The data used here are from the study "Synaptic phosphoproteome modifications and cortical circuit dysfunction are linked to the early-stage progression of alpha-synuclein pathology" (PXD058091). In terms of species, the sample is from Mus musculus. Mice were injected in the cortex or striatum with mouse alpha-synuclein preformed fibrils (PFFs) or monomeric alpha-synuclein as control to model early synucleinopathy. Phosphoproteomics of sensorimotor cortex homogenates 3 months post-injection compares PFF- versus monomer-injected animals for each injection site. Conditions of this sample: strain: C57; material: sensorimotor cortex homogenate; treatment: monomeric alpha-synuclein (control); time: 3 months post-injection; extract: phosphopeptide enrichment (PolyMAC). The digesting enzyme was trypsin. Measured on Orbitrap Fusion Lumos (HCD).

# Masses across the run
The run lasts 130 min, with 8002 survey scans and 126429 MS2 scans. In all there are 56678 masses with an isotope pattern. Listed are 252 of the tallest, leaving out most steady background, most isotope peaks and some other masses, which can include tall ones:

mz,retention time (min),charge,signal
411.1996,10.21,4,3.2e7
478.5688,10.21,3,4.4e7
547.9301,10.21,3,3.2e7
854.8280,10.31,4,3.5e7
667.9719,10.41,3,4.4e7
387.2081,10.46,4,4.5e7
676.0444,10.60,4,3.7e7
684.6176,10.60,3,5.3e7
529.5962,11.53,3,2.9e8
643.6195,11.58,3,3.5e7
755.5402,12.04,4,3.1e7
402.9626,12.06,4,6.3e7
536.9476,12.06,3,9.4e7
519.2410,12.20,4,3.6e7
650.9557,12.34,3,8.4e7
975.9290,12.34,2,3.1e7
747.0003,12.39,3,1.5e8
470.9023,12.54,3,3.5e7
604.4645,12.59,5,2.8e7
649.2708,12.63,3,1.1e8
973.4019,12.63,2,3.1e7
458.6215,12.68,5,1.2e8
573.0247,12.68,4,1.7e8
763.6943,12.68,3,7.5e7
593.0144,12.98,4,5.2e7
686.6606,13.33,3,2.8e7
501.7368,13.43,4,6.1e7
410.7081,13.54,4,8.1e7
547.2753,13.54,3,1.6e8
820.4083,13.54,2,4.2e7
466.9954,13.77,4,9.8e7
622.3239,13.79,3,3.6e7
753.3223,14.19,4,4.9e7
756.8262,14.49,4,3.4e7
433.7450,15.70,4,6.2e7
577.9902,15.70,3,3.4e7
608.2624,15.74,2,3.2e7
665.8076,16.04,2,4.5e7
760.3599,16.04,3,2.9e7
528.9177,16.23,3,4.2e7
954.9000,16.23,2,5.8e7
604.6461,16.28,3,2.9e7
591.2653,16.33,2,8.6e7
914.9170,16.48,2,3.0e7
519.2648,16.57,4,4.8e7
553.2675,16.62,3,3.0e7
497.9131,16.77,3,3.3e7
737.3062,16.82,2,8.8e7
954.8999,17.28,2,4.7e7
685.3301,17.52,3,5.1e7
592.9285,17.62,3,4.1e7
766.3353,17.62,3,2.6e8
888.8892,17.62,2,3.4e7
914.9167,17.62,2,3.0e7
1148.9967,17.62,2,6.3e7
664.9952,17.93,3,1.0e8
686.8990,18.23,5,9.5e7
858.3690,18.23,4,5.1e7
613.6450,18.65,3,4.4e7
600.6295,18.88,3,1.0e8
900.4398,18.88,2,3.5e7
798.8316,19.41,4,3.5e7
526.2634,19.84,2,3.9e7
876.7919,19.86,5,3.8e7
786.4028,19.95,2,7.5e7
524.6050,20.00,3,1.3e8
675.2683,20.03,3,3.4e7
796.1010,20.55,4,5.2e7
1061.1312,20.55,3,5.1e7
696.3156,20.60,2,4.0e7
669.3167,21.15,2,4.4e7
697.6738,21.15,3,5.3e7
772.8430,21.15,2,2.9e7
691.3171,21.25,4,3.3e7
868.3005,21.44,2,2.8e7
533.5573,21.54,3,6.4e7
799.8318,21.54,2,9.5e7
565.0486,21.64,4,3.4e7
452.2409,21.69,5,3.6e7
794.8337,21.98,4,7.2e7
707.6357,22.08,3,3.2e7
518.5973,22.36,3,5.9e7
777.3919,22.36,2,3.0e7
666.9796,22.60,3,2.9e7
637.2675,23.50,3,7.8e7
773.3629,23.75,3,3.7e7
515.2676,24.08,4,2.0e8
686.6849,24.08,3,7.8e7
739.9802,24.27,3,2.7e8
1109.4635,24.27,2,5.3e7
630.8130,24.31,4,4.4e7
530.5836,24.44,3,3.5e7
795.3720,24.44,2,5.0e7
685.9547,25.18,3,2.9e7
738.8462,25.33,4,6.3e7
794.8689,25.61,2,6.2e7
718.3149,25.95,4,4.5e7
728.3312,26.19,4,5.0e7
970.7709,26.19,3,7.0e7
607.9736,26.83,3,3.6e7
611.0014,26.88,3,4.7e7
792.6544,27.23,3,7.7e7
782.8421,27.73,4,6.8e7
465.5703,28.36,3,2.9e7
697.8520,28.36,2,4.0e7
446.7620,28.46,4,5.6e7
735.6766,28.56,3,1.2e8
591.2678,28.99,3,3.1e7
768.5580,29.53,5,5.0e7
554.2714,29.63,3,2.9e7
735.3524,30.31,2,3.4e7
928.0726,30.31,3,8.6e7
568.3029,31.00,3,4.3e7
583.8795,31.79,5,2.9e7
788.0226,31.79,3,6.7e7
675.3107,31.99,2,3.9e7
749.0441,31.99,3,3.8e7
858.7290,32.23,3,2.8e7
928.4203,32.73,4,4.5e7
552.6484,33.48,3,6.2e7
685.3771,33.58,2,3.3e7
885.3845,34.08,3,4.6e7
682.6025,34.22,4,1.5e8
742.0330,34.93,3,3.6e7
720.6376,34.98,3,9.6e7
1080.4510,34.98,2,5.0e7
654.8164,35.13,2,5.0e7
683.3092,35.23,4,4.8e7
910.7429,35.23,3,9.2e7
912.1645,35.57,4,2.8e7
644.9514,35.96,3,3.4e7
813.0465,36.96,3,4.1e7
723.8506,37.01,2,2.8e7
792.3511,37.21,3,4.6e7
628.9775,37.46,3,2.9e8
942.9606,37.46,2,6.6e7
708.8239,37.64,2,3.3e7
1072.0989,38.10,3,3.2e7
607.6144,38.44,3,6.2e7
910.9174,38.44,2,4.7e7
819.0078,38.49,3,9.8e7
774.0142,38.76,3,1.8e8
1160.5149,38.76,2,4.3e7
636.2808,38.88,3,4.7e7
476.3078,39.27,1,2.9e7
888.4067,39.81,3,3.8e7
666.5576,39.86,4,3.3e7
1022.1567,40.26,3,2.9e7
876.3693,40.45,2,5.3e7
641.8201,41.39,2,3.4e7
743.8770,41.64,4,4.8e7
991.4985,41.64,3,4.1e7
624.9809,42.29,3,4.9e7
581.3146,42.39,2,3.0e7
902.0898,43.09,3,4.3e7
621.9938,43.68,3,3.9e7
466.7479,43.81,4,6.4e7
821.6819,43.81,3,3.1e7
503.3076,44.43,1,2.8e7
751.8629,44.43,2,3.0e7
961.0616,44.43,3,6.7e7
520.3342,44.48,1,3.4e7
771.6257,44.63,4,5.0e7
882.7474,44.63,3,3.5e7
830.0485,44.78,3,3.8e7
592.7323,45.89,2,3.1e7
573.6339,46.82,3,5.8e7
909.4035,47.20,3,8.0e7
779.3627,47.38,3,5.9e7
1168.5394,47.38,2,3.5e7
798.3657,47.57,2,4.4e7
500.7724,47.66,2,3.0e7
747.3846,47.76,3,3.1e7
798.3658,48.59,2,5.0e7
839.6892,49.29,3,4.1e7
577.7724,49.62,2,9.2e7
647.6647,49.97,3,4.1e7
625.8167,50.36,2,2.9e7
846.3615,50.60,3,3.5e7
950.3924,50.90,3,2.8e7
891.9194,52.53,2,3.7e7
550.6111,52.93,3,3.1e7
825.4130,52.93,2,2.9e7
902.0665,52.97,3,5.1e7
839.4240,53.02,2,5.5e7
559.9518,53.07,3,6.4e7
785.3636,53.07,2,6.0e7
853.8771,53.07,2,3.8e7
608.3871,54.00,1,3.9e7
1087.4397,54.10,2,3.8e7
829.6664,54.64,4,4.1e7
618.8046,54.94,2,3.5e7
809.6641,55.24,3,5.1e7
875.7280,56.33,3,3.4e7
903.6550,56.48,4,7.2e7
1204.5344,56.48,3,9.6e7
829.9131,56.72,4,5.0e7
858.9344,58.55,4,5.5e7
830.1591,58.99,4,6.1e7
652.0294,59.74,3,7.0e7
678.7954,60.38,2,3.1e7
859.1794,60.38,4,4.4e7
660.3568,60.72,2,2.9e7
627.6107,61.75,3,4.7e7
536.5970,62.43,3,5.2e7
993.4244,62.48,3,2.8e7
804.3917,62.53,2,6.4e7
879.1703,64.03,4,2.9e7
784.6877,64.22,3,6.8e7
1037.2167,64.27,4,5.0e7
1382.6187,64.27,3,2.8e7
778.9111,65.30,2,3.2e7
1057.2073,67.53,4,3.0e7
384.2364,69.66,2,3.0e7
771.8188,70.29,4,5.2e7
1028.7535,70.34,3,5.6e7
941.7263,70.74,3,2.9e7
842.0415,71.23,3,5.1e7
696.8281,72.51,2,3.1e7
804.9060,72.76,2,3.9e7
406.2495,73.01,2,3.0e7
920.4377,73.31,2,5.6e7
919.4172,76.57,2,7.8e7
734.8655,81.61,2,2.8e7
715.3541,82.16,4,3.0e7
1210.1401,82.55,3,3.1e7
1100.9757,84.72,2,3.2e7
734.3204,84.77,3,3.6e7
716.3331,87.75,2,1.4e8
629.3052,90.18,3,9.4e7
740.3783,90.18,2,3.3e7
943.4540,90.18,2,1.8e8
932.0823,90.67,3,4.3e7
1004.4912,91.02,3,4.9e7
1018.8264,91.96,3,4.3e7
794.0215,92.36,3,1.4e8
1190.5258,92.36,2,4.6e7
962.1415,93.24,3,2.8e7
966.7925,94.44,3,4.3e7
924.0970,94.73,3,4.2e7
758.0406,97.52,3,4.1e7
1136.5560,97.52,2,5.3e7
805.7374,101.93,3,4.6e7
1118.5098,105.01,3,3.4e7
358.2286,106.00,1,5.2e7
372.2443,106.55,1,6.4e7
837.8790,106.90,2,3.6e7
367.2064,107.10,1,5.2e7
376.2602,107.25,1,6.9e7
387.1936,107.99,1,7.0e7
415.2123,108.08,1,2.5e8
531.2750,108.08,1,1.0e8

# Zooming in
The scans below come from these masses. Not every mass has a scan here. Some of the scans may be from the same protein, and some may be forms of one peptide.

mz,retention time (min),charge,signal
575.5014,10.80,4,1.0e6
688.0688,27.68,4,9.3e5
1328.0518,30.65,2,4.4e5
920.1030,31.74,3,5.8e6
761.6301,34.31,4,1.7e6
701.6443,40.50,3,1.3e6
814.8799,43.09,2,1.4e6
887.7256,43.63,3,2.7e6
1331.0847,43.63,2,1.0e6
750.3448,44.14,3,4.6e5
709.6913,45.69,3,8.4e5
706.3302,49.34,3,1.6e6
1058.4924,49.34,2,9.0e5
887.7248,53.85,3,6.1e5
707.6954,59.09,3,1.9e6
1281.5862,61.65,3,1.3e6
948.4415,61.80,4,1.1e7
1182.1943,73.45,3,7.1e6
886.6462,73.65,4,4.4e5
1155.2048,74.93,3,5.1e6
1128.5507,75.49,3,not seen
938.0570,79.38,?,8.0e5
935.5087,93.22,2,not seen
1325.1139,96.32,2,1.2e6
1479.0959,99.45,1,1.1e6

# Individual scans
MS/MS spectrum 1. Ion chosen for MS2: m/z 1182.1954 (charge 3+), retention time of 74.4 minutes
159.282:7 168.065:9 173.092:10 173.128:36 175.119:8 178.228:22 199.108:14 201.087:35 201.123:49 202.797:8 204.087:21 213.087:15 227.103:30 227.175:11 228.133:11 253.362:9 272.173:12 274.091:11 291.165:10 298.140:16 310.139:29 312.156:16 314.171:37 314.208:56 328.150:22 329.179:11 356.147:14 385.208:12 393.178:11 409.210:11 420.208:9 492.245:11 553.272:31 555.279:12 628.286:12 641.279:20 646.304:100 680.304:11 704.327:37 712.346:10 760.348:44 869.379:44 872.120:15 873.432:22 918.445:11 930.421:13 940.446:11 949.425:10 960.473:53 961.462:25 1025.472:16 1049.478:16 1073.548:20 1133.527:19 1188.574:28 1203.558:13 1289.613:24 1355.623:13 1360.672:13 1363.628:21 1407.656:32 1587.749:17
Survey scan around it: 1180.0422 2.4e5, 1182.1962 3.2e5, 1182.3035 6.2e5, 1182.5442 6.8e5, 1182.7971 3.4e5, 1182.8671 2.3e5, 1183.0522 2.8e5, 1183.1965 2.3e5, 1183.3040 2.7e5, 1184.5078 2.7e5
Putative peptide: AELAPETTET(ph)PVET(ph)PETVQATDLSLNPEEGSK via the M+1 peak
How sure: 0.30
Next best: AELAPETTET(ph)PVETPET(ph)VQATDLSLNPEEGSK via the M+1 peak - 0.25; AELAPETTETPVET(ph)PET(ph)VQATDLSLNPEEGSK via the M+1 peak - 0.20; AELAPETT(ph)ETPVET(ph)PETVQATDLSLNPEEGSK via the M+1 peak - 0.05; none of these - 0.20
From: Proline-rich transmembrane protein 2 (Prrt2, E9PUL5), if the peptide is right
Assigned peaks for the first candidate:
173.09: a2
201.09: b2
291.17: y3
298.14: int(APE)
310.14: int(PET-H2O)
314.17: b3
314.21: int(LSL)
328.15: int(PET)
329.18: int(TVQ)
356.15: int(PEE)
385.21: b4
420.21: y4
555.28: int(PETVQ)
646.30: y6
712.35: b7
760.35: y7
873.43: y8
1025.47: b10-H3PO4
1073.55: y10
1188.57: y11
1289.61: y12

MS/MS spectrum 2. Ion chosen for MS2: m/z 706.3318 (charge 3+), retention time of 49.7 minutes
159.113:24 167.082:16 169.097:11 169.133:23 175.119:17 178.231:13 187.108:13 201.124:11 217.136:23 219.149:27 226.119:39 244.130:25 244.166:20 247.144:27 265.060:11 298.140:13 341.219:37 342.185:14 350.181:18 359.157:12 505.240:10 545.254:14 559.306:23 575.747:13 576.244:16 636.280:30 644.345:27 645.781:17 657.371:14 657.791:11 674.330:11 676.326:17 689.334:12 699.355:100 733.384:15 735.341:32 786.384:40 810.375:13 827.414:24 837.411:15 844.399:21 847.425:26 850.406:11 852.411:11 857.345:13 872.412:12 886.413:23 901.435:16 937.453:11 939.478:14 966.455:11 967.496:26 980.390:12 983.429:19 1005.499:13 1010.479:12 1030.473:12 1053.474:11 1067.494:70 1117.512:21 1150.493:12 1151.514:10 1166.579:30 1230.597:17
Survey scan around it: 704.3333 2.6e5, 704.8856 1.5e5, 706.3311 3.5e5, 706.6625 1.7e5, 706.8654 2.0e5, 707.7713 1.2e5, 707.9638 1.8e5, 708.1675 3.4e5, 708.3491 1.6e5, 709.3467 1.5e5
Putative peptide: DSLPSDS(ph)PPITVQPQANNR via the M+1 peak
How sure: 0.30
Next best: DSLPSDSPPIT(ph)VQPQANNR via the M+1 peak - 0.15; DS(ph)LPSDSPPITVQPQANNR via the M+1 peak - 0.10; none of these - 0.45
From: Late secretory pathway protein AVL9 homolog (Avl9, Q80U56), if the peptide is right
Assigned peaks for the first candidate:
175.12: y1
298.14: b3-H2O
350.18: y6²⁺
699.36: y6
810.38: y7-NH3
827.41: y7

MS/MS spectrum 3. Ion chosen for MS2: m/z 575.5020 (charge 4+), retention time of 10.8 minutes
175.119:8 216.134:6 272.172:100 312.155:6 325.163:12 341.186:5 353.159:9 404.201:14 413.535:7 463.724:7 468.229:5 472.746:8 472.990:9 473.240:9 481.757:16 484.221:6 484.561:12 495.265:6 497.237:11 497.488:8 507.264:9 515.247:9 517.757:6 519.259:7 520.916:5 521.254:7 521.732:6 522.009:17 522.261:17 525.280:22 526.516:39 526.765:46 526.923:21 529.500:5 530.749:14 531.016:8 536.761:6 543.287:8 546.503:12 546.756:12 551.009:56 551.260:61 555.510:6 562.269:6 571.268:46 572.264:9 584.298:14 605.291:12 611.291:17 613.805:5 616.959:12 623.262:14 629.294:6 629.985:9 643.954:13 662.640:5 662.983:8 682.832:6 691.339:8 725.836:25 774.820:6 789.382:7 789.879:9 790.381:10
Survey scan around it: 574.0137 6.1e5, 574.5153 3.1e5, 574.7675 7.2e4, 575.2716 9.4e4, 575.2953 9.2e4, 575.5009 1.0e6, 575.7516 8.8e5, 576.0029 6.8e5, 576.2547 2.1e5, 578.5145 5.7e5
Putative peptide: SGAHGGRPGSAHS(ph)PPDKPSS(ph)PR
How sure: 0.80
Next best: SGAHGGRPGSAHS(ph)PPDKPS(ph)SPR - 0.10
From: Serine/arginine repetitive matrix protein 3 (Srrm3, Q80WV7)
Assigned peaks for the first candidate:
175.12: y1
272.17: y2
312.16: b7²⁺
325.16: a4
341.19: int(PDK)
353.16: b4
468.23: b11²⁺
481.76: y9-H3PO4²⁺
521.73: y9-H2O²⁺
525.28: y5-H3PO4
530.75: y9²⁺
536.76: b12²⁺
551.01: precursor-H3PO4⁴⁺
551.26: precursor-H3PO4⁴⁺+i
571.27: b13-H3PO4²⁺
605.29: b7-H2O
623.26: y5
725.84: b16-H3PO4²⁺
774.82: b16²⁺
789.88: b17-H3PO4²⁺
790.38: b17-H3PO4²⁺+i

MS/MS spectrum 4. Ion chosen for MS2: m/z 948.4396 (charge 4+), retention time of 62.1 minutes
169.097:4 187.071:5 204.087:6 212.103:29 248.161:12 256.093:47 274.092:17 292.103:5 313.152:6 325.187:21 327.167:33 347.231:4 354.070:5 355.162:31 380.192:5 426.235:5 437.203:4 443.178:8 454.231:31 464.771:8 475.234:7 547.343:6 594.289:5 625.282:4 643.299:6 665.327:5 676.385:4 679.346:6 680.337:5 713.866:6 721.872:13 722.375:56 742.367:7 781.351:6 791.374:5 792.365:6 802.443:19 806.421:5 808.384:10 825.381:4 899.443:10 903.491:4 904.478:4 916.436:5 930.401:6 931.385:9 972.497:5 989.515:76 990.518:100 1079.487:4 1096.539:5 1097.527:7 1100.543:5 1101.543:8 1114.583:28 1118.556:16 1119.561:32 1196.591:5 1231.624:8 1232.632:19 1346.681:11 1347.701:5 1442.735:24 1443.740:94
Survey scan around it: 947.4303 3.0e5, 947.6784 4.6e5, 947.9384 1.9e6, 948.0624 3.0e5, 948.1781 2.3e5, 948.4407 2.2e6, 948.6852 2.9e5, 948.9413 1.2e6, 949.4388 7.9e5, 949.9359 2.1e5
Putative peptide: EIHDVAGDGDSLGS(ph)PGPTRS(ph)PSLGNVPNTPASTISAR via the M+1 peak
How sure: 0.20
Next best: EIHDVAGDGDS(ph)LGSPGPTRS(ph)PSLGNVPNTPASTISAR via the M+1 peak - 0.10; EIHDVAGDGDS(ph)LGS(ph)PGPTRSPSLGNVPNTPASTISAR via the M+1 peak - 0.10; EIHDVAGDGDSLGS(ph)PGPTRSPS(ph)LGNVPNTPASTISAR via the M+1 peak - 0.05; none of these - 0.55
From: Centrosomal protein of 170 kDa protein B (Cep170b, Q80U49), if the peptide is right
Assigned peaks for the first candidate:
380.19: b3
594.29: b5
665.33: b6
802.44: y8
903.49: y9
916.44: y18-NH3²⁺
1114.58: y11

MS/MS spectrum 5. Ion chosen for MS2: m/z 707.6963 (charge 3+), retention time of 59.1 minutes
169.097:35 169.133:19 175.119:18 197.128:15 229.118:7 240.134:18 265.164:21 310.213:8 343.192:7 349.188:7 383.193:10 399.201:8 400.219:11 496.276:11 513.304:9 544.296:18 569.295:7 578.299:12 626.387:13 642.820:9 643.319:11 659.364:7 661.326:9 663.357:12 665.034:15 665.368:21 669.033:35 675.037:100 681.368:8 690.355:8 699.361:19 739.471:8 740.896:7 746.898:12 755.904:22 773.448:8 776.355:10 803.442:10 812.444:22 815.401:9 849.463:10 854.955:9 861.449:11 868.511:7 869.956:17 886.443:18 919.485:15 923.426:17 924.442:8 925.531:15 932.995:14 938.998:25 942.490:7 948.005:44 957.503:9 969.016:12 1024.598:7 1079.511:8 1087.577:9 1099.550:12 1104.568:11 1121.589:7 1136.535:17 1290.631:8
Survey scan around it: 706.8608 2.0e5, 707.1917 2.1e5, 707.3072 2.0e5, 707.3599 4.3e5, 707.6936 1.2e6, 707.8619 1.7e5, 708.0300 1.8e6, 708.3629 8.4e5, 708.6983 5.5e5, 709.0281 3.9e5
Putative peptide: KGVDLLLEGVQGESS(ph)PTRR
How sure: 0.80
Next best: KGVDLLLEGVQGES(ph)SPTRR - 0.15
From: Ribosomal protein S6 kinase delta-1 (Rps6kc1, Q8BLK9)
Assigned peaks for the first candidate:
169.10: b2-NH3
175.12: y1
229.12: int(DL)
265.16: y4²⁺
343.19: y6-H3PO4²⁺
383.19: b4-NH3
400.22: b4
496.28: b5-NH3
513.30: b5
578.30: y11-H3PO4²⁺
626.39: b6
642.82: y12-H3PO4²⁺
675.04: precursor-H3PO4³⁺
699.36: y13-H3PO4²⁺
739.47: b7
755.90: y14-H3PO4²⁺
812.44: y15-H3PO4²⁺
868.51: b8
869.96: y16-H3PO4²⁺
919.49: y17-H3PO4²⁺
925.53: b9
948.01: y18-H3PO4²⁺
1024.60: b10
Likely also present: RGTGGVDTAAVGGVFDVSNADR/3 at m/z 707.69, with b7 643.32, y6 661.33, y7 776.36, b9 815.40, b10 886.44, y8 923.43, y10 1079.51, b13 1099.55, y11 1136.54

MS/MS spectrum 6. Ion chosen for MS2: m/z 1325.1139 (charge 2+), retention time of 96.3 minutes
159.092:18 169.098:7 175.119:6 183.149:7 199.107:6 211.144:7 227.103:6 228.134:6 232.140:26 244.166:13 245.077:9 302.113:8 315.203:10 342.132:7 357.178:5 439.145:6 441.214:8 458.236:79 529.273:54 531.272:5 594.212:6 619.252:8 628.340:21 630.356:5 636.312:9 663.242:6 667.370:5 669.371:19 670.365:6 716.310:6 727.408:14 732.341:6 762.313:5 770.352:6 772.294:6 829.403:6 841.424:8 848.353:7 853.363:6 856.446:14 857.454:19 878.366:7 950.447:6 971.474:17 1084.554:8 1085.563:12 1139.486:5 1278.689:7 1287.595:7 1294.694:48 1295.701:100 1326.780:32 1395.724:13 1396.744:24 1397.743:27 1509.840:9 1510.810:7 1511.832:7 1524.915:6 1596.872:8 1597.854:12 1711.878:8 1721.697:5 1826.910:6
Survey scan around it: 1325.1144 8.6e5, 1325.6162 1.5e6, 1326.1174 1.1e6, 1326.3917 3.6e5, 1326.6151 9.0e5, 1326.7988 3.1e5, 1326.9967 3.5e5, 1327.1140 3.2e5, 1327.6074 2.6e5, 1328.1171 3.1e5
Putative peptide: TGLC(cam)S(ph)PEDNSLTPLLDEVVAPEGR
How sure: 0.55
Next best: TGLC(cam)SPEDNS(ph)LTPLLDEVVAPEGR - 0.20; T(ph)GLC(cam)SPEDNSLTPLLDEVVAPEGR - 0.10; none of these - 0.15
From: Protein FAM171A2 (Fam171a2, A2A699)
Assigned peaks for the first candidate:
175.12: y1
232.14: y2
244.17: a3
342.13: int(PED)
441.21: y4-NH3
458.24: y4
529.27: y5
628.34: y6
727.41: y7
856.45: y8
971.47: y9
1084.55: y10
1294.69: y12
1395.72: y13

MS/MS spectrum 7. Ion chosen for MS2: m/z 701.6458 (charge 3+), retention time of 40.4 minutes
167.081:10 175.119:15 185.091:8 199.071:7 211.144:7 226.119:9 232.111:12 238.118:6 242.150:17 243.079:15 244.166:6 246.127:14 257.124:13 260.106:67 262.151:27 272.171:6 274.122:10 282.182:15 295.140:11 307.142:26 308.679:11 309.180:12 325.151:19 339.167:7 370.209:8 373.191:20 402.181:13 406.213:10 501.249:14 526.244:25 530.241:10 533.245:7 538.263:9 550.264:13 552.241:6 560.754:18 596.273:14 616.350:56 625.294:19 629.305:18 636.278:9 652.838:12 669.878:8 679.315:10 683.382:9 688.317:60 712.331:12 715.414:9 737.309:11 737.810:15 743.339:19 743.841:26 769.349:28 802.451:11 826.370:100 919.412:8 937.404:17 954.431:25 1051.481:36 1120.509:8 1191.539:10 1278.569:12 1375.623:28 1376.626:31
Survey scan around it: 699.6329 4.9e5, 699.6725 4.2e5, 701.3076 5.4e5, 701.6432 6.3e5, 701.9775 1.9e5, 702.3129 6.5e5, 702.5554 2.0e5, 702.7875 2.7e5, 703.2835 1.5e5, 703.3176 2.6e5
Putative peptide: VC(cam)LQQPSAS(ph)PQGGSSFESR via the M+1 peak
How sure: 0.99
From: Ribosomal protein S6 kinase delta-1 (Rps6kc1, Q8BLK9)
Assigned peaks:
167.08: int(PS-H2O)
175.12: y1
185.09: int(PS)
226.12: int(QP)
232.11: a2
242.15: int(LQ)
246.13: int(C(cam)L-CO)
257.12: int(QQ)
260.11: b2
262.15: y2
274.12: int(C(cam)L)
370.21: int(LQQ)
373.19: b3
402.18: int(C(cam)LQ)
501.25: b4
526.24: y10²⁺
530.24: int(C(cam)LQQ)
538.26: y4
560.75: y11-H3PO4²⁺
596.27: y12-H3PO4²⁺
625.29: y5
629.31: b5
688.32: y14-H3PO4²⁺
712.33: y6
737.31: y14²⁺
737.81: y14²⁺+i
769.35: y7
826.37: y8
937.40: y9-NH3
954.43: y9
1051.48: y10
1120.51: y11-H3PO4
1191.54: y12-H3PO4
1278.57: y13-H3PO4
1375.62: y14-H3PO4
1376.63: y14-H3PO4+i

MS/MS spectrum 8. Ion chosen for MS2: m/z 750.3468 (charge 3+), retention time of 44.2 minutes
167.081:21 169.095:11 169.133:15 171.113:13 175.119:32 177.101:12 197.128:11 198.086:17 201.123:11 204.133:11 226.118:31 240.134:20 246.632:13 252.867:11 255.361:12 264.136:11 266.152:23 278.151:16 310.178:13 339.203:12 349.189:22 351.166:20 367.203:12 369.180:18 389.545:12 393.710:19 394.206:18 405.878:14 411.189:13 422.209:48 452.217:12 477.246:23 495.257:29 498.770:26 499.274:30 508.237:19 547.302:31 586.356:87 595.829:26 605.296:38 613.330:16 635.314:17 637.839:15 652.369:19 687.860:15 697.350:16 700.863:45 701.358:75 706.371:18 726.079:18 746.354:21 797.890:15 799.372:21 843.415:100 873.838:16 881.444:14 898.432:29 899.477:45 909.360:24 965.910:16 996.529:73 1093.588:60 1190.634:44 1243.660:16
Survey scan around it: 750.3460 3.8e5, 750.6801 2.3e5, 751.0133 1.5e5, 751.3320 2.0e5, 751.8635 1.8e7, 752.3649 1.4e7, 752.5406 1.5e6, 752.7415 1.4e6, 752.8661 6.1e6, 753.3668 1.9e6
Putative peptide: GAS(ph)PVTPSTT(ph)PPPPTDPQLTK
How sure: 0.45
Next best: GAS(ph)PVTPS(ph)TTPPPPTDPQLTK - 0.15; GAS(ph)PVTPST(ph)TPPPPTDPQLTK - 0.10; GASPVT(ph)PSTT(ph)PPPPTDPQLTK - 0.10; none of these - 0.20
From: Centrosomal protein of 170 kDa protein B (Cep170b, Q80U49), if the peptide is right
Assigned peaks for the first candidate:
198.09: b3-H3PO4
339.20: int(PQL)
394.21: b5-H3PO4
411.19: int(PPTD)
495.26: b6-H3PO4
498.77: y9²⁺
499.27: y9²⁺+i
508.24: int(PPPTD)
547.30: y10²⁺
586.36: y5
595.83: y11²⁺
605.30: int(PPPPTD)
687.86: y13-H3PO4²⁺
899.48: y8
996.53: y9
1093.59: y10
1190.63: y11

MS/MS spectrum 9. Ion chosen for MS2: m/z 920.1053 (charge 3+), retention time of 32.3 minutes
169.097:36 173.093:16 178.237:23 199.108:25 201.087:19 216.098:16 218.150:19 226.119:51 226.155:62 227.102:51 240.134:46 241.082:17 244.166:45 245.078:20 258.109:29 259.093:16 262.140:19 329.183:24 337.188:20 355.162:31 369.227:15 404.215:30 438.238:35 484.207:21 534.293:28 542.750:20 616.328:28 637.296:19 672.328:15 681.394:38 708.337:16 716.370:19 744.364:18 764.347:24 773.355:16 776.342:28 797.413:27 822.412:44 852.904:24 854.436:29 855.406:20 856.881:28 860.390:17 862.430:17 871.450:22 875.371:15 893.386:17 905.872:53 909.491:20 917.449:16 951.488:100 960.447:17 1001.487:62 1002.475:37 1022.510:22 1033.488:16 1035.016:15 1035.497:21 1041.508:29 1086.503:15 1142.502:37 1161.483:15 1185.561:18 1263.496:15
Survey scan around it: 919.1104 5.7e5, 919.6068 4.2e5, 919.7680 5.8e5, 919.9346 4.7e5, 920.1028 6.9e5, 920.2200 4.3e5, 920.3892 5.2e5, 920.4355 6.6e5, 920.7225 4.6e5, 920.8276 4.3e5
Putative peptide: SGAILHSS(ph)PESTSHQLHPMPPDKPK
How sure: 0.30
Next best: SGAILHSSPESTS(ph)HQLHPMPPDKPK - 0.20; SGAILHS(ph)SPESTSHQLHPMPPDKPK - 0.20; SGAILHSSPES(ph)TSHQLHPMPPDKPK - 0.15; none of these - 0.15
From: Leucine zipper putative tumor suppressor 1 (Lzts1, P60853), if the peptide is right
Assigned peaks for the first candidate:
216.10: b3
226.16: y2-H2O
244.17: y2
329.18: b4
681.39: y6
856.88: b16²⁺
909.49: y8
1041.51: y19-H3PO4²⁺

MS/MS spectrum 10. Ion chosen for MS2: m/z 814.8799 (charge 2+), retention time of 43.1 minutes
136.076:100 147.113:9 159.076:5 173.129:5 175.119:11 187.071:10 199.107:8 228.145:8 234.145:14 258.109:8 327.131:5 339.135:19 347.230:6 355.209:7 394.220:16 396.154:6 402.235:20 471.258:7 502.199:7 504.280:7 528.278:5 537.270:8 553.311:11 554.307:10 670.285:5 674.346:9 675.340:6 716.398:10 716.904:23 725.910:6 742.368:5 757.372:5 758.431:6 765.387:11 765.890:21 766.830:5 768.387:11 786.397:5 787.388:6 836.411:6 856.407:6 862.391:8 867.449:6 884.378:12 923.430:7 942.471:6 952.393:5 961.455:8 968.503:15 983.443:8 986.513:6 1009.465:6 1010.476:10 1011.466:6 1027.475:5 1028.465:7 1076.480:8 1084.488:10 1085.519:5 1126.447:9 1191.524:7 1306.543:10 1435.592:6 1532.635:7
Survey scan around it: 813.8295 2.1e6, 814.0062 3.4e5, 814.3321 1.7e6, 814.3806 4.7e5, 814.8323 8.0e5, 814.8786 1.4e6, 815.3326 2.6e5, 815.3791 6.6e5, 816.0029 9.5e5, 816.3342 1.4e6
Putative peptide: ADASSLTVDVTS(ph)PASK
How sure: 0.95
From: Golgi reassembly-stacking protein 2 (Gorasp2, Q99JX3)
Assigned peaks:
147.11: y1
159.08: a2
187.07: b2
234.15: y2
258.11: b3
327.13: b4-H2O
402.24: y4
471.26: y5-H3PO4
670.29: y6
765.89: precursor-H3PO4²⁺
786.40: y8-H3PO4
884.38: y8
983.44: y9
986.51: y10-H3PO4
1084.49: y10

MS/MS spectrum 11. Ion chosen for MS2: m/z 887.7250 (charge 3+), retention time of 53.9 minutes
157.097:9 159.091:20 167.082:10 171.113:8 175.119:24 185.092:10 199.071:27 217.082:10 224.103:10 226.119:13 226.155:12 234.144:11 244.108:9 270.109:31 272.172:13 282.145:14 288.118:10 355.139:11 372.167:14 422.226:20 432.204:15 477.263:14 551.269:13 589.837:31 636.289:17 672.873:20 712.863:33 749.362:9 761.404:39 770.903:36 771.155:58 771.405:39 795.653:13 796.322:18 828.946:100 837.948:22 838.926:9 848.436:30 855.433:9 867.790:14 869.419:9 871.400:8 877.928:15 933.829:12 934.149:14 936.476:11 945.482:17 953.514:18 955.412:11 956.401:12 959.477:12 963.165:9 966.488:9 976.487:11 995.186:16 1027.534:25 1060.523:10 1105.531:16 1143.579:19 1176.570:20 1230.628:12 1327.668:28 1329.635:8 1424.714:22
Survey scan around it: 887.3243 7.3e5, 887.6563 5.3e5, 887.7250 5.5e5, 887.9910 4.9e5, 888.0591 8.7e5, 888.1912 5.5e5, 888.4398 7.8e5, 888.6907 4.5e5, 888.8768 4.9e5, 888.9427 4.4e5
Putative peptide: DTAATFQSVDGS(ph)PQAEQSPLESTSK
How sure: 0.50
Next best: DTAAT(ph)FQSVDGSPQAEQSPLESTSK - 0.25; DTAATFQS(ph)VDGSPQAEQSPLESTSK - 0.10
From: Zinc finger C3HC-type protein 1 (Zc3hc1, Q80YV2)
Assigned peaks for the first candidate:
199.07: b2-H2O
217.08: b2
234.14: y2
270.11: b3-H2O
288.12: b3
422.23: y4
551.27: y5
761.40: y7
848.44: y8
871.40: y17-H3PO4²⁺
955.41: y18-NH3²⁺
959.48: y9-NH3
976.49: y9
1105.53: y10
1176.57: y11

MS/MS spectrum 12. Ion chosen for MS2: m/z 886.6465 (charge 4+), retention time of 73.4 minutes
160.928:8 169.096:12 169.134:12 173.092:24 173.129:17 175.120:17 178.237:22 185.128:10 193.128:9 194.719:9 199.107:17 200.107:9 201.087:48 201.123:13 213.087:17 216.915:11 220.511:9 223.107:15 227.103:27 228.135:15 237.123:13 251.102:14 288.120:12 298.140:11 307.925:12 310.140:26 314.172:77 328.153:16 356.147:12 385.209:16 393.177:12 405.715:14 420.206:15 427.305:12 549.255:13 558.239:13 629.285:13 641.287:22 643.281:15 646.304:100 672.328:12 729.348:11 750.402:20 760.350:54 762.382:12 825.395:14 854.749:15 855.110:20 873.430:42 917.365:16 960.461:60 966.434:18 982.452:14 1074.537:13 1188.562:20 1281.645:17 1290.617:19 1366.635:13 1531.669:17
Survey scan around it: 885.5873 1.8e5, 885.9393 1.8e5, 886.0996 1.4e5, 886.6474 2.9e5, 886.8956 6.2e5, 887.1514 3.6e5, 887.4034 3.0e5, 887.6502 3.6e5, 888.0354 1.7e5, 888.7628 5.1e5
Putative peptide: AELAPETTET(ph)PVET(ph)PETVQATDLSLNPEEGSK
How sure: 0.35
Next best: AELAPET(ph)TET(ph)PVETPETVQATDLSLNPEEGSK - 0.10; AELAPETT(ph)ET(ph)PVETPETVQATDLSLNPEEGSK - 0.10; AELAPET(ph)TETPVET(ph)PETVQATDLSLNPEEGSK - 0.05; none of these - 0.40
From: Proline-rich transmembrane protein 2 (Prrt2, E9PUL5), if the peptide is right
Assigned peaks for the first candidate:
169.10: int(AP)
173.09: a2
173.13: int(TV-CO)
185.13: int(LA)
199.11: int(PE-CO)
201.09: b2
201.12: int(TV)
227.10: int(PE)
228.14: int(VQ)
288.12: int(ATD)
298.14: int(APE)
310.14: int(PET-H2O)
314.17: b3
328.15: int(PET)
356.15: int(PEE)
385.21: b4
420.21: y4
549.26: y5
558.24: int(PETTE)
629.29: y6-NH3
646.30: y6
672.33: y13-NH3²⁺
760.35: y7
873.43: y8
960.46: y9
1188.56: y11
1531.67: y27²⁺

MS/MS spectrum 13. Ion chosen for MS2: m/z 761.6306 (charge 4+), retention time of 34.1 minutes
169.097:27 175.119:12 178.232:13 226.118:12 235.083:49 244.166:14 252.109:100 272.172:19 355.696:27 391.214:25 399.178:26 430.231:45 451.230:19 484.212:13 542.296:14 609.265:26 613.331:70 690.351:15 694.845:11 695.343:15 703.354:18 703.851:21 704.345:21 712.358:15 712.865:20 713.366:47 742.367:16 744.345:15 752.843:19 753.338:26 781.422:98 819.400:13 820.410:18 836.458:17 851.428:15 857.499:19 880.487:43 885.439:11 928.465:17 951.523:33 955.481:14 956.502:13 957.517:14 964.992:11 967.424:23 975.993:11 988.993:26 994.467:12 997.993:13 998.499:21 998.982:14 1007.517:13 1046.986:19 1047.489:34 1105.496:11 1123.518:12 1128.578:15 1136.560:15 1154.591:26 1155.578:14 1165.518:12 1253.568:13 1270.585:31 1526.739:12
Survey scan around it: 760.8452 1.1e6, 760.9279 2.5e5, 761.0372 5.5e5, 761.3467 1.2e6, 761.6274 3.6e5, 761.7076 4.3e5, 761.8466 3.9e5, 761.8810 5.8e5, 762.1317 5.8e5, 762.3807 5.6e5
Putative peptide: KAEAAAAPAVAPGPAQPGHVSPTPATTS(ph)PGEK
How sure: 0.60
Next best: KAEAAAAPAVAPGPAQPGHVSPTPAT(ph)TSPGEK - 0.15; KAEAAAAPAVAPGPAQPGHVSPTPATT(ph)SPGEK - 0.15
From: Numb-like protein (Numbl, O08919)
Assigned peaks for the first candidate:
226.12: int(APG)
355.70: b8²⁺
391.21: b9²⁺
430.23: y4
451.23: int(PGPAQ)
484.21: y9²⁺
542.30: b6
613.33: b7
781.42: b9
880.49: b10
951.52: b11
967.42: y9
997.99: y21-H3PO4²⁺
998.50: y21-H3PO4²⁺+i
1046.99: y21²⁺
1047.49: y21²⁺+i
1123.52: y23-NH3²⁺
1165.52: y11

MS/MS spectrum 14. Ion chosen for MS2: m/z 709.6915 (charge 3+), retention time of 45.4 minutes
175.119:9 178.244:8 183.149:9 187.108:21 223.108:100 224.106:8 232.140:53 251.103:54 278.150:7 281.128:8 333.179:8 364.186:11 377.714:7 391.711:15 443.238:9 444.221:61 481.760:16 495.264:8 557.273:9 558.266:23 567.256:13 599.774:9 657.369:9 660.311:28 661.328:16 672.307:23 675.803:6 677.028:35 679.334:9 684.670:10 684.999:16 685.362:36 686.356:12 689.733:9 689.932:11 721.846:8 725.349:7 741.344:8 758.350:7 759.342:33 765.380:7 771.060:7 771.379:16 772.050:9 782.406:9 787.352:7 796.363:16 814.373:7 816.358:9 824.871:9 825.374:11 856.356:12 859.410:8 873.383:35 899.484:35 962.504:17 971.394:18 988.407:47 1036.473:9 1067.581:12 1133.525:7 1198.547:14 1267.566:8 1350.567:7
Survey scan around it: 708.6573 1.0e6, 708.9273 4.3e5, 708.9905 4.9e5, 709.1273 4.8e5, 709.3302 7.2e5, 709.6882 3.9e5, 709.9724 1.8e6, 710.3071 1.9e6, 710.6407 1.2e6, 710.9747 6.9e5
Putative peptide: LGNTSPVPRASTRSFGS(ph)VGR via the M+1 peak
How sure: 0.10
Next best: LGNTS(ph)PVPRASTRSFGSVGR via the M+1 peak - 0.05; LGNTSPVPRASTRS(ph)FGSVGR via the M+1 peak - 0.05; LGNTSPVPRAS(ph)TRSFGSVGR via the M+1 peak - 0.05; none of these - 0.75
From: Centrosomal protein of 170 kDa protein B (Cep170b, Q80U49), if the peptide is right
Assigned peaks for the first candidate:
175.12: y1
232.14: y2
567.26: y10²⁺
672.31: y12-NH3²⁺
1133.53: y10

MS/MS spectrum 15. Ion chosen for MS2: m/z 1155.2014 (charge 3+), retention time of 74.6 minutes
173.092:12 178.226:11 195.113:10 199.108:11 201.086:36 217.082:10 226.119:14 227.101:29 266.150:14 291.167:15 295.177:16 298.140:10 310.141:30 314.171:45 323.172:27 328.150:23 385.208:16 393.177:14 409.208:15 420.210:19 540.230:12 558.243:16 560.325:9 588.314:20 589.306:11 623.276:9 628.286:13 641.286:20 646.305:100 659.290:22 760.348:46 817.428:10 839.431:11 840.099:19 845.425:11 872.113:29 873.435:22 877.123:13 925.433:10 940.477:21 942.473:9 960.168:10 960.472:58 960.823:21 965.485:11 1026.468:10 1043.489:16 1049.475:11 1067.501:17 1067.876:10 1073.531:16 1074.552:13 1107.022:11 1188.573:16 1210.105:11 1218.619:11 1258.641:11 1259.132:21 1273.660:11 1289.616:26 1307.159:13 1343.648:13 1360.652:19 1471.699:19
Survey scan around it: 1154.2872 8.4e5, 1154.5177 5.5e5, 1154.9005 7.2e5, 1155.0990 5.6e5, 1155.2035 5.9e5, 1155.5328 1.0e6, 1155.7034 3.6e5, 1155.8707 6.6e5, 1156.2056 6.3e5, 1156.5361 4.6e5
Putative peptide: AELAPETTETPVET(ph)PETVQATDLSLNPEEGSK
How sure: 0.75
Next best: AELAPETTETPVETPET(ph)VQATDLSLNPEEGSK - 0.10; none of these - 0.15
From: Proline-rich transmembrane protein 2 (Prrt2, E9PUL5)
Assigned peaks for the first candidate:
173.09: a2
199.11: int(TP)
201.09: b2
217.08: int(TD)
227.10: int(PE)
291.17: y3
298.14: int(APE)
310.14: int(PET-H2O)
314.17: b3
328.15: int(PET)
385.21: b4
420.21: y4
558.24: int(PETTE)
628.29: y6-H2O
646.31: y6
659.29: int(PETTET)
760.35: y7
873.44: y8
960.47: y9
1043.49: b10
1188.57: y11
1289.62: y12
1343.65: y13-NH3
1360.65: y13
1471.70: y14-NH3

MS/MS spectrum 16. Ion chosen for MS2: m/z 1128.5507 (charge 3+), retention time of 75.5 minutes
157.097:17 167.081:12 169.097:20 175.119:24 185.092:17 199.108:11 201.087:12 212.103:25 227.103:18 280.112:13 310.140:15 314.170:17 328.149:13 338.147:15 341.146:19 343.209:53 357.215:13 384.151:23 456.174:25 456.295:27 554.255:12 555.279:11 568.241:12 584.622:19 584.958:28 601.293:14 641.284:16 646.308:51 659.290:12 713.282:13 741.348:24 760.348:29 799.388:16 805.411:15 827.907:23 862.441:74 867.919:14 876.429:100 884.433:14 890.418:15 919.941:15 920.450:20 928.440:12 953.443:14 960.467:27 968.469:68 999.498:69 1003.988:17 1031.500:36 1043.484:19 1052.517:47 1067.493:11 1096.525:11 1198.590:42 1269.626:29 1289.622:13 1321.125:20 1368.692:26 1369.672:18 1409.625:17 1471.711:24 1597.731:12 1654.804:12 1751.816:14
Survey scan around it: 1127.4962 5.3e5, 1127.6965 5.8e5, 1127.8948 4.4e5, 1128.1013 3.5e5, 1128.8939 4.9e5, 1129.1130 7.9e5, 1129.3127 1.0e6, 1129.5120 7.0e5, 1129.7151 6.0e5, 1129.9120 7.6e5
Putative peptide: AELAPETTETPVETPETVQATDLSLNPEEGSK
How sure: 0.60
Next best: none of these - 0.40
From: Proline-rich transmembrane protein 2 (Prrt2, E9PUL5), if the peptide is right
Assigned peaks:
201.09: b2
314.17: b3
646.31: y6
760.35: y7
960.47: y9
999.50: y19-H2O²⁺
1043.48: b10
1289.62: y12
1471.71: y14-NH3

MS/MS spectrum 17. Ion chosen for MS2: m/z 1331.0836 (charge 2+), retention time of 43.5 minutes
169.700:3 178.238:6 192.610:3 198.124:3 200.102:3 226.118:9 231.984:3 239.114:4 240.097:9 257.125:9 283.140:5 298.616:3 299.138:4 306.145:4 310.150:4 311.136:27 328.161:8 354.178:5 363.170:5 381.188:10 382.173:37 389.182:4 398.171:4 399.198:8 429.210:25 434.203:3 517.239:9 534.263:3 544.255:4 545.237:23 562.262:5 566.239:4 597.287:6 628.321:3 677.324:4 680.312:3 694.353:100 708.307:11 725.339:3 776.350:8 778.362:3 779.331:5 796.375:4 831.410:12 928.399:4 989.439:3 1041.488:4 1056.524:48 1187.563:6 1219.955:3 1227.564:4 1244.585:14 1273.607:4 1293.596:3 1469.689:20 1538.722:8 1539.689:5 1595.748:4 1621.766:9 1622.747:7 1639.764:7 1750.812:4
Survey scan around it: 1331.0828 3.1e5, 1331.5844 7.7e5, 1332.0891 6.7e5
Putative peptide: QQAAYYAQTS(ph)PQGMPQHPPAPQGQ
How sure: 0.90
Next best: QQAAYYAQT(ph)SPQGMPQHPPAPQGQ - 0.05
From: Far upstream element-binding protein 1 (Fubp1, A0A0G2JGW9)
Assigned peaks for the first candidate:
198.12: int(PQ-CO)
200.10: int(QA)
226.12: int(PQ)
239.11: b2-H2O
240.10: b2-NH3
257.13: b2
283.14: int(PQG)
306.15: int(AAY)
310.15: b3-H2O
311.14: b3-NH3
328.16: b3
354.18: int(APQG)
381.19: b4-H2O
382.17: b4-NH3
398.17: int(AYY)
399.20: b4
429.21: y4
434.20: int(QAAY)
544.26: b5-H2O
545.24: b5-NH3
562.26: b5
628.32: int(PQHPPA)
677.32: y7-NH3
694.35: y7
779.33: b7-NH3
831.41: y8
1056.52: y10
1187.56: y11
1227.56: y12-NH3
1244.59: y12
1469.69: y14
1538.72: y15-H3PO4
1639.76: y16-H3PO4

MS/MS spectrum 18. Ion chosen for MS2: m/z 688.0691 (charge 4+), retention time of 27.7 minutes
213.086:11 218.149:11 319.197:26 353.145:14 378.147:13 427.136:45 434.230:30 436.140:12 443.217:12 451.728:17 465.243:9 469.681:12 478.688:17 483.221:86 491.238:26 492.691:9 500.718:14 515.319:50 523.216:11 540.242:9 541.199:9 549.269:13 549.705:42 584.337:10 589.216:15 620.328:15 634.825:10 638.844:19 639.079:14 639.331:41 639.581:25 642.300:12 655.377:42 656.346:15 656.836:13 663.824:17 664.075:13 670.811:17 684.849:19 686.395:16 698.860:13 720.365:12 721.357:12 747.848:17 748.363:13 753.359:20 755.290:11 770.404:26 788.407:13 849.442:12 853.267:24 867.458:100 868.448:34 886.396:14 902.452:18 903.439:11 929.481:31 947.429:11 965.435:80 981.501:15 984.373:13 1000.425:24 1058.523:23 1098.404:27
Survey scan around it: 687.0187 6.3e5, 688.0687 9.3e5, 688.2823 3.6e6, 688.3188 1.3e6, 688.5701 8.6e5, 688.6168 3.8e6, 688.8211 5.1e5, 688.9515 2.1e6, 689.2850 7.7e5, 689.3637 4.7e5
Putative peptide: GSLS(ph)RHPSS(ph)QLAGPGVEGGEGTQKPR
How sure: 0.25
Next best: GS(ph)LSRHPSS(ph)QLAGPGVEGGEGTQKPR - 0.20; GSLS(ph)RHPS(ph)SQLAGPGVEGGEGTQKPR - 0.20; GS(ph)LSRHPS(ph)SQLAGPGVEGGEGTQKPR - 0.15; none of these - 0.20
From: Proline-rich transmembrane protein 2 (Prrt2, E9PUL5)
Assigned peaks for the first candidate:
465.24: y9²⁺
620.33: b6-H3PO4
642.30: b12-H3PO4²⁺
656.35: y13²⁺
670.81: b13-H3PO4²⁺
684.85: y14²⁺
686.40: y6
720.37: y15²⁺
747.85: b15-H3PO4²⁺
929.48: y9
1058.52: y10

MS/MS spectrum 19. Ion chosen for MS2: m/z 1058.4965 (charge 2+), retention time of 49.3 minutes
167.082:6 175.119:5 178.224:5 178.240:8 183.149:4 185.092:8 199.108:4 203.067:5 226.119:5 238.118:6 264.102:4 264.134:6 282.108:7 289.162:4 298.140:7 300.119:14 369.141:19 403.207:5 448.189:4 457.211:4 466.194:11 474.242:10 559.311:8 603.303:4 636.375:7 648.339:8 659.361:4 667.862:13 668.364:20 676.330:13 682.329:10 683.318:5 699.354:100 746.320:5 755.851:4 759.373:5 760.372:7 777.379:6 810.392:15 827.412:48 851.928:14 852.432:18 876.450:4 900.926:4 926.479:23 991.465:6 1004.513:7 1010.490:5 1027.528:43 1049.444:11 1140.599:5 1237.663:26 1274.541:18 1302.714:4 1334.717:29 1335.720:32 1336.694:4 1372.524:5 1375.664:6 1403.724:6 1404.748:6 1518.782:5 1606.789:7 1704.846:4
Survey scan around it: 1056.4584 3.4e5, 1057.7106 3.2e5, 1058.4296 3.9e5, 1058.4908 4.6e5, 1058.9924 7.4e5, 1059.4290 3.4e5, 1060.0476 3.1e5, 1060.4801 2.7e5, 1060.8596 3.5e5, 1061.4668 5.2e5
Putative peptide: DSLPSDS(ph)PPITVQPQANNR
How sure: 0.95
From: Late secretory pathway protein AVL9 homolog (Avl9, Q80U56)
Assigned peaks:
167.08: int(PS-H2O)
175.12: y1
185.09: int(PS)
203.07: b2
226.12: int(QP)
282.11: int(PSD-H2O)
289.16: y2
298.14: b3-H2O
300.12: int(PSD)
403.21: y3
457.21: y4-NH3
474.24: y4
636.38: int(PPITVQ)
667.86: y12²⁺
668.36: y12²⁺+i
682.33: y6-NH3
699.35: y6
810.39: y7-NH3
827.41: y7
851.93: y16-H3PO4²⁺
852.43: y16-H3PO4²⁺+i
900.93: y16²⁺
926.48: y8
991.47: b10-H3PO4
1027.53: y9
1237.66: y11
1334.72: y12
1335.72: y12+i

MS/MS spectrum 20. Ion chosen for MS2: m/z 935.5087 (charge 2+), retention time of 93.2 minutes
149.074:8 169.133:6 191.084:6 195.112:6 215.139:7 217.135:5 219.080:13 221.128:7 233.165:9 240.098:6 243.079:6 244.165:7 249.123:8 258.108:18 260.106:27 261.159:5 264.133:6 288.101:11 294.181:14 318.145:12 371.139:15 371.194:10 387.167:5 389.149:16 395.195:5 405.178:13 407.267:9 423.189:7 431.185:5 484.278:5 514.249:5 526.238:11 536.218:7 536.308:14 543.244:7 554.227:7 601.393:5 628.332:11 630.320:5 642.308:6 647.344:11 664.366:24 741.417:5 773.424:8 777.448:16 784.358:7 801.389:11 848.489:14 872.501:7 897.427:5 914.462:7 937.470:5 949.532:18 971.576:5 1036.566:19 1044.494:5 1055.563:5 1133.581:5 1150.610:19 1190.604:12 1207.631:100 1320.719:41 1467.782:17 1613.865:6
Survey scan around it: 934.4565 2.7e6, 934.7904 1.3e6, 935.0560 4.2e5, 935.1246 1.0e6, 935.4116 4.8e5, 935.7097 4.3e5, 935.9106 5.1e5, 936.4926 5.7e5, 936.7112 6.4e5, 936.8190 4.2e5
Putative peptide: no peptide assigned

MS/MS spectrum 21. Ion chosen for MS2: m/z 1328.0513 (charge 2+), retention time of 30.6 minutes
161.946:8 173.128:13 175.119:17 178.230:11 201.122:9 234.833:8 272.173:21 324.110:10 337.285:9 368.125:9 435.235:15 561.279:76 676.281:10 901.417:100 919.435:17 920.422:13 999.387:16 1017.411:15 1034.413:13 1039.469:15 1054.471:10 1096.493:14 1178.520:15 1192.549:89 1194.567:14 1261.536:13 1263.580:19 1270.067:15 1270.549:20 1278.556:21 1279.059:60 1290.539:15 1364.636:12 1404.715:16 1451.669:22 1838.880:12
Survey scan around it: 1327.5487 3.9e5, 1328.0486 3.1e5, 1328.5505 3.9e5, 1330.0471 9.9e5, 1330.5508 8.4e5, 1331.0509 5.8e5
Putative peptide: TVMSGENADEASTAPGHPQDGS(ph)YPR via the M+1 peak
How sure: 0.90
From: Potassium voltage-gated channel subfamily A member 1 (Kcna1, P16388)
Assigned peaks:
173.13: a2
175.12: y1
201.12: b2
272.17: y2
435.24: y3
561.28: y5-H3PO4
901.42: y8-H3PO4
999.39: y8
1034.41: b10
1178.52: y23-H3PO4²⁺
1192.55: y11-H3PO4
1263.58: y12-H3PO4
1278.56: precursor-H3PO4²⁺
1279.06: precursor-H3PO4²⁺+i
1290.54: y11
1364.64: y13-H3PO4
1451.67: y14-H3PO4

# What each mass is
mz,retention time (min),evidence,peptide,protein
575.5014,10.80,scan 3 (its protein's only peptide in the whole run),SGAHGGRPGSAHS(ph)PPDKPSS(ph)PR (site uncertain),Srrm3 (rests on one peptide)
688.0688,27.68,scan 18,GSLS(ph)RHPSS(ph)QLAGPGVEGGEGTQKPR (site uncertain),Prrt2
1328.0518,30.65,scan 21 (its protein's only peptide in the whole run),TVMSGENADEASTAPGHPQDGS(ph)YPR via the M+1 peak,Kcna1 (rests on one peptide)
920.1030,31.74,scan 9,SGAILHSS(ph)PESTSHQLHPMPPDKPK (only a guess),"Lzts1, if the peptide is right"
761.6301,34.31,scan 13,KAEAAAAPAVAPGPAQPGHVSPTPATTS(ph)PGEK (site uncertain),Numbl
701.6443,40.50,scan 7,VC(cam)LQQPSAS(ph)PQGGSSFESR via the M+1 peak,Rps6kc1
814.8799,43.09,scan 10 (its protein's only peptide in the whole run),ADASSLTVDVTS(ph)PASK,Gorasp2 (rests on one peptide)
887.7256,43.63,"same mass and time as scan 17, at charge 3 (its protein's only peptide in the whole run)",QQAAYYAQTS(ph)PQGMPQHPPAPQGQ (site uncertain),Fubp1 (rests on one peptide)
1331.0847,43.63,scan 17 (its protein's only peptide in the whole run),QQAAYYAQTS(ph)PQGMPQHPPAPQGQ (site uncertain),Fubp1 (rests on one peptide)
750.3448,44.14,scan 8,GAS(ph)PVTPSTT(ph)PPPPTDPQLTK (only a guess),"Cep170b, if the peptide is right"
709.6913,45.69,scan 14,LGNTSPVPRASTRSFGS(ph)VGR via the M+1 peak (only a guess),"Cep170b, if the peptide is right"
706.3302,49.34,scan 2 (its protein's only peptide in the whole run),DSLPSDS(ph)PPITVQPQANNR via the M+1 peak (only a guess),"Avl9, if the peptide is right (rests on one peptide)"
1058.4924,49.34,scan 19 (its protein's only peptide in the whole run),DSLPSDS(ph)PPITVQPQANNR,Avl9 (rests on one peptide)
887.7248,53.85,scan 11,DTAATFQSVDGS(ph)PQAEQSPLESTSK (site uncertain),Zc3hc1
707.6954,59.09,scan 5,KGVDLLLEGVQGESS(ph)PTRR (site uncertain),Rps6kc1
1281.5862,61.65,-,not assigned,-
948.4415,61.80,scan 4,EIHDVAGDGDSLGS(ph)PGPTRS(ph)PSLGNVPNTPASTISAR via the M+1 peak (only a guess),"Cep170b, if the peptide is right"
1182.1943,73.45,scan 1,AELAPETTET(ph)PVET(ph)PETVQATDLSLNPEEGSK via the M+1 peak (only a guess),"Prrt2, if the peptide is right"
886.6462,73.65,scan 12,AELAPETTET(ph)PVET(ph)PETVQATDLSLNPEEGSK (only a guess),"Prrt2, if the peptide is right"
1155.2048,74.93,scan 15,AELAPETTETPVET(ph)PETVQATDLSLNPEEGSK (site uncertain),Prrt2
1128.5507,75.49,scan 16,AELAPETTETPVETPETVQATDLSLNPEEGSK (uncertain),"Prrt2, if the peptide is right"
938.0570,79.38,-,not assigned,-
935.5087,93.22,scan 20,not assigned,-
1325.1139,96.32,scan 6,TGLC(cam)S(ph)PEDNSLTPLLDEVVAPEGR (site uncertain),Fam171a2
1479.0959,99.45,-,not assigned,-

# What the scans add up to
- Scans 5 and 7: 2 peptides of Ribosomal protein S6 kinase delta-1 (Rps6kc1, Q8BLK9). These scans cover residues 267-285 and 440-458 of its 1056 residues.
- Scans 15 and 18: 2 peptides of Proline-rich transmembrane protein 2 (Prrt2, E9PUL5). These scans cover residues 65-96 and 247-272 of its 346 residues. Scans 1, 12 and 16 may belong here too.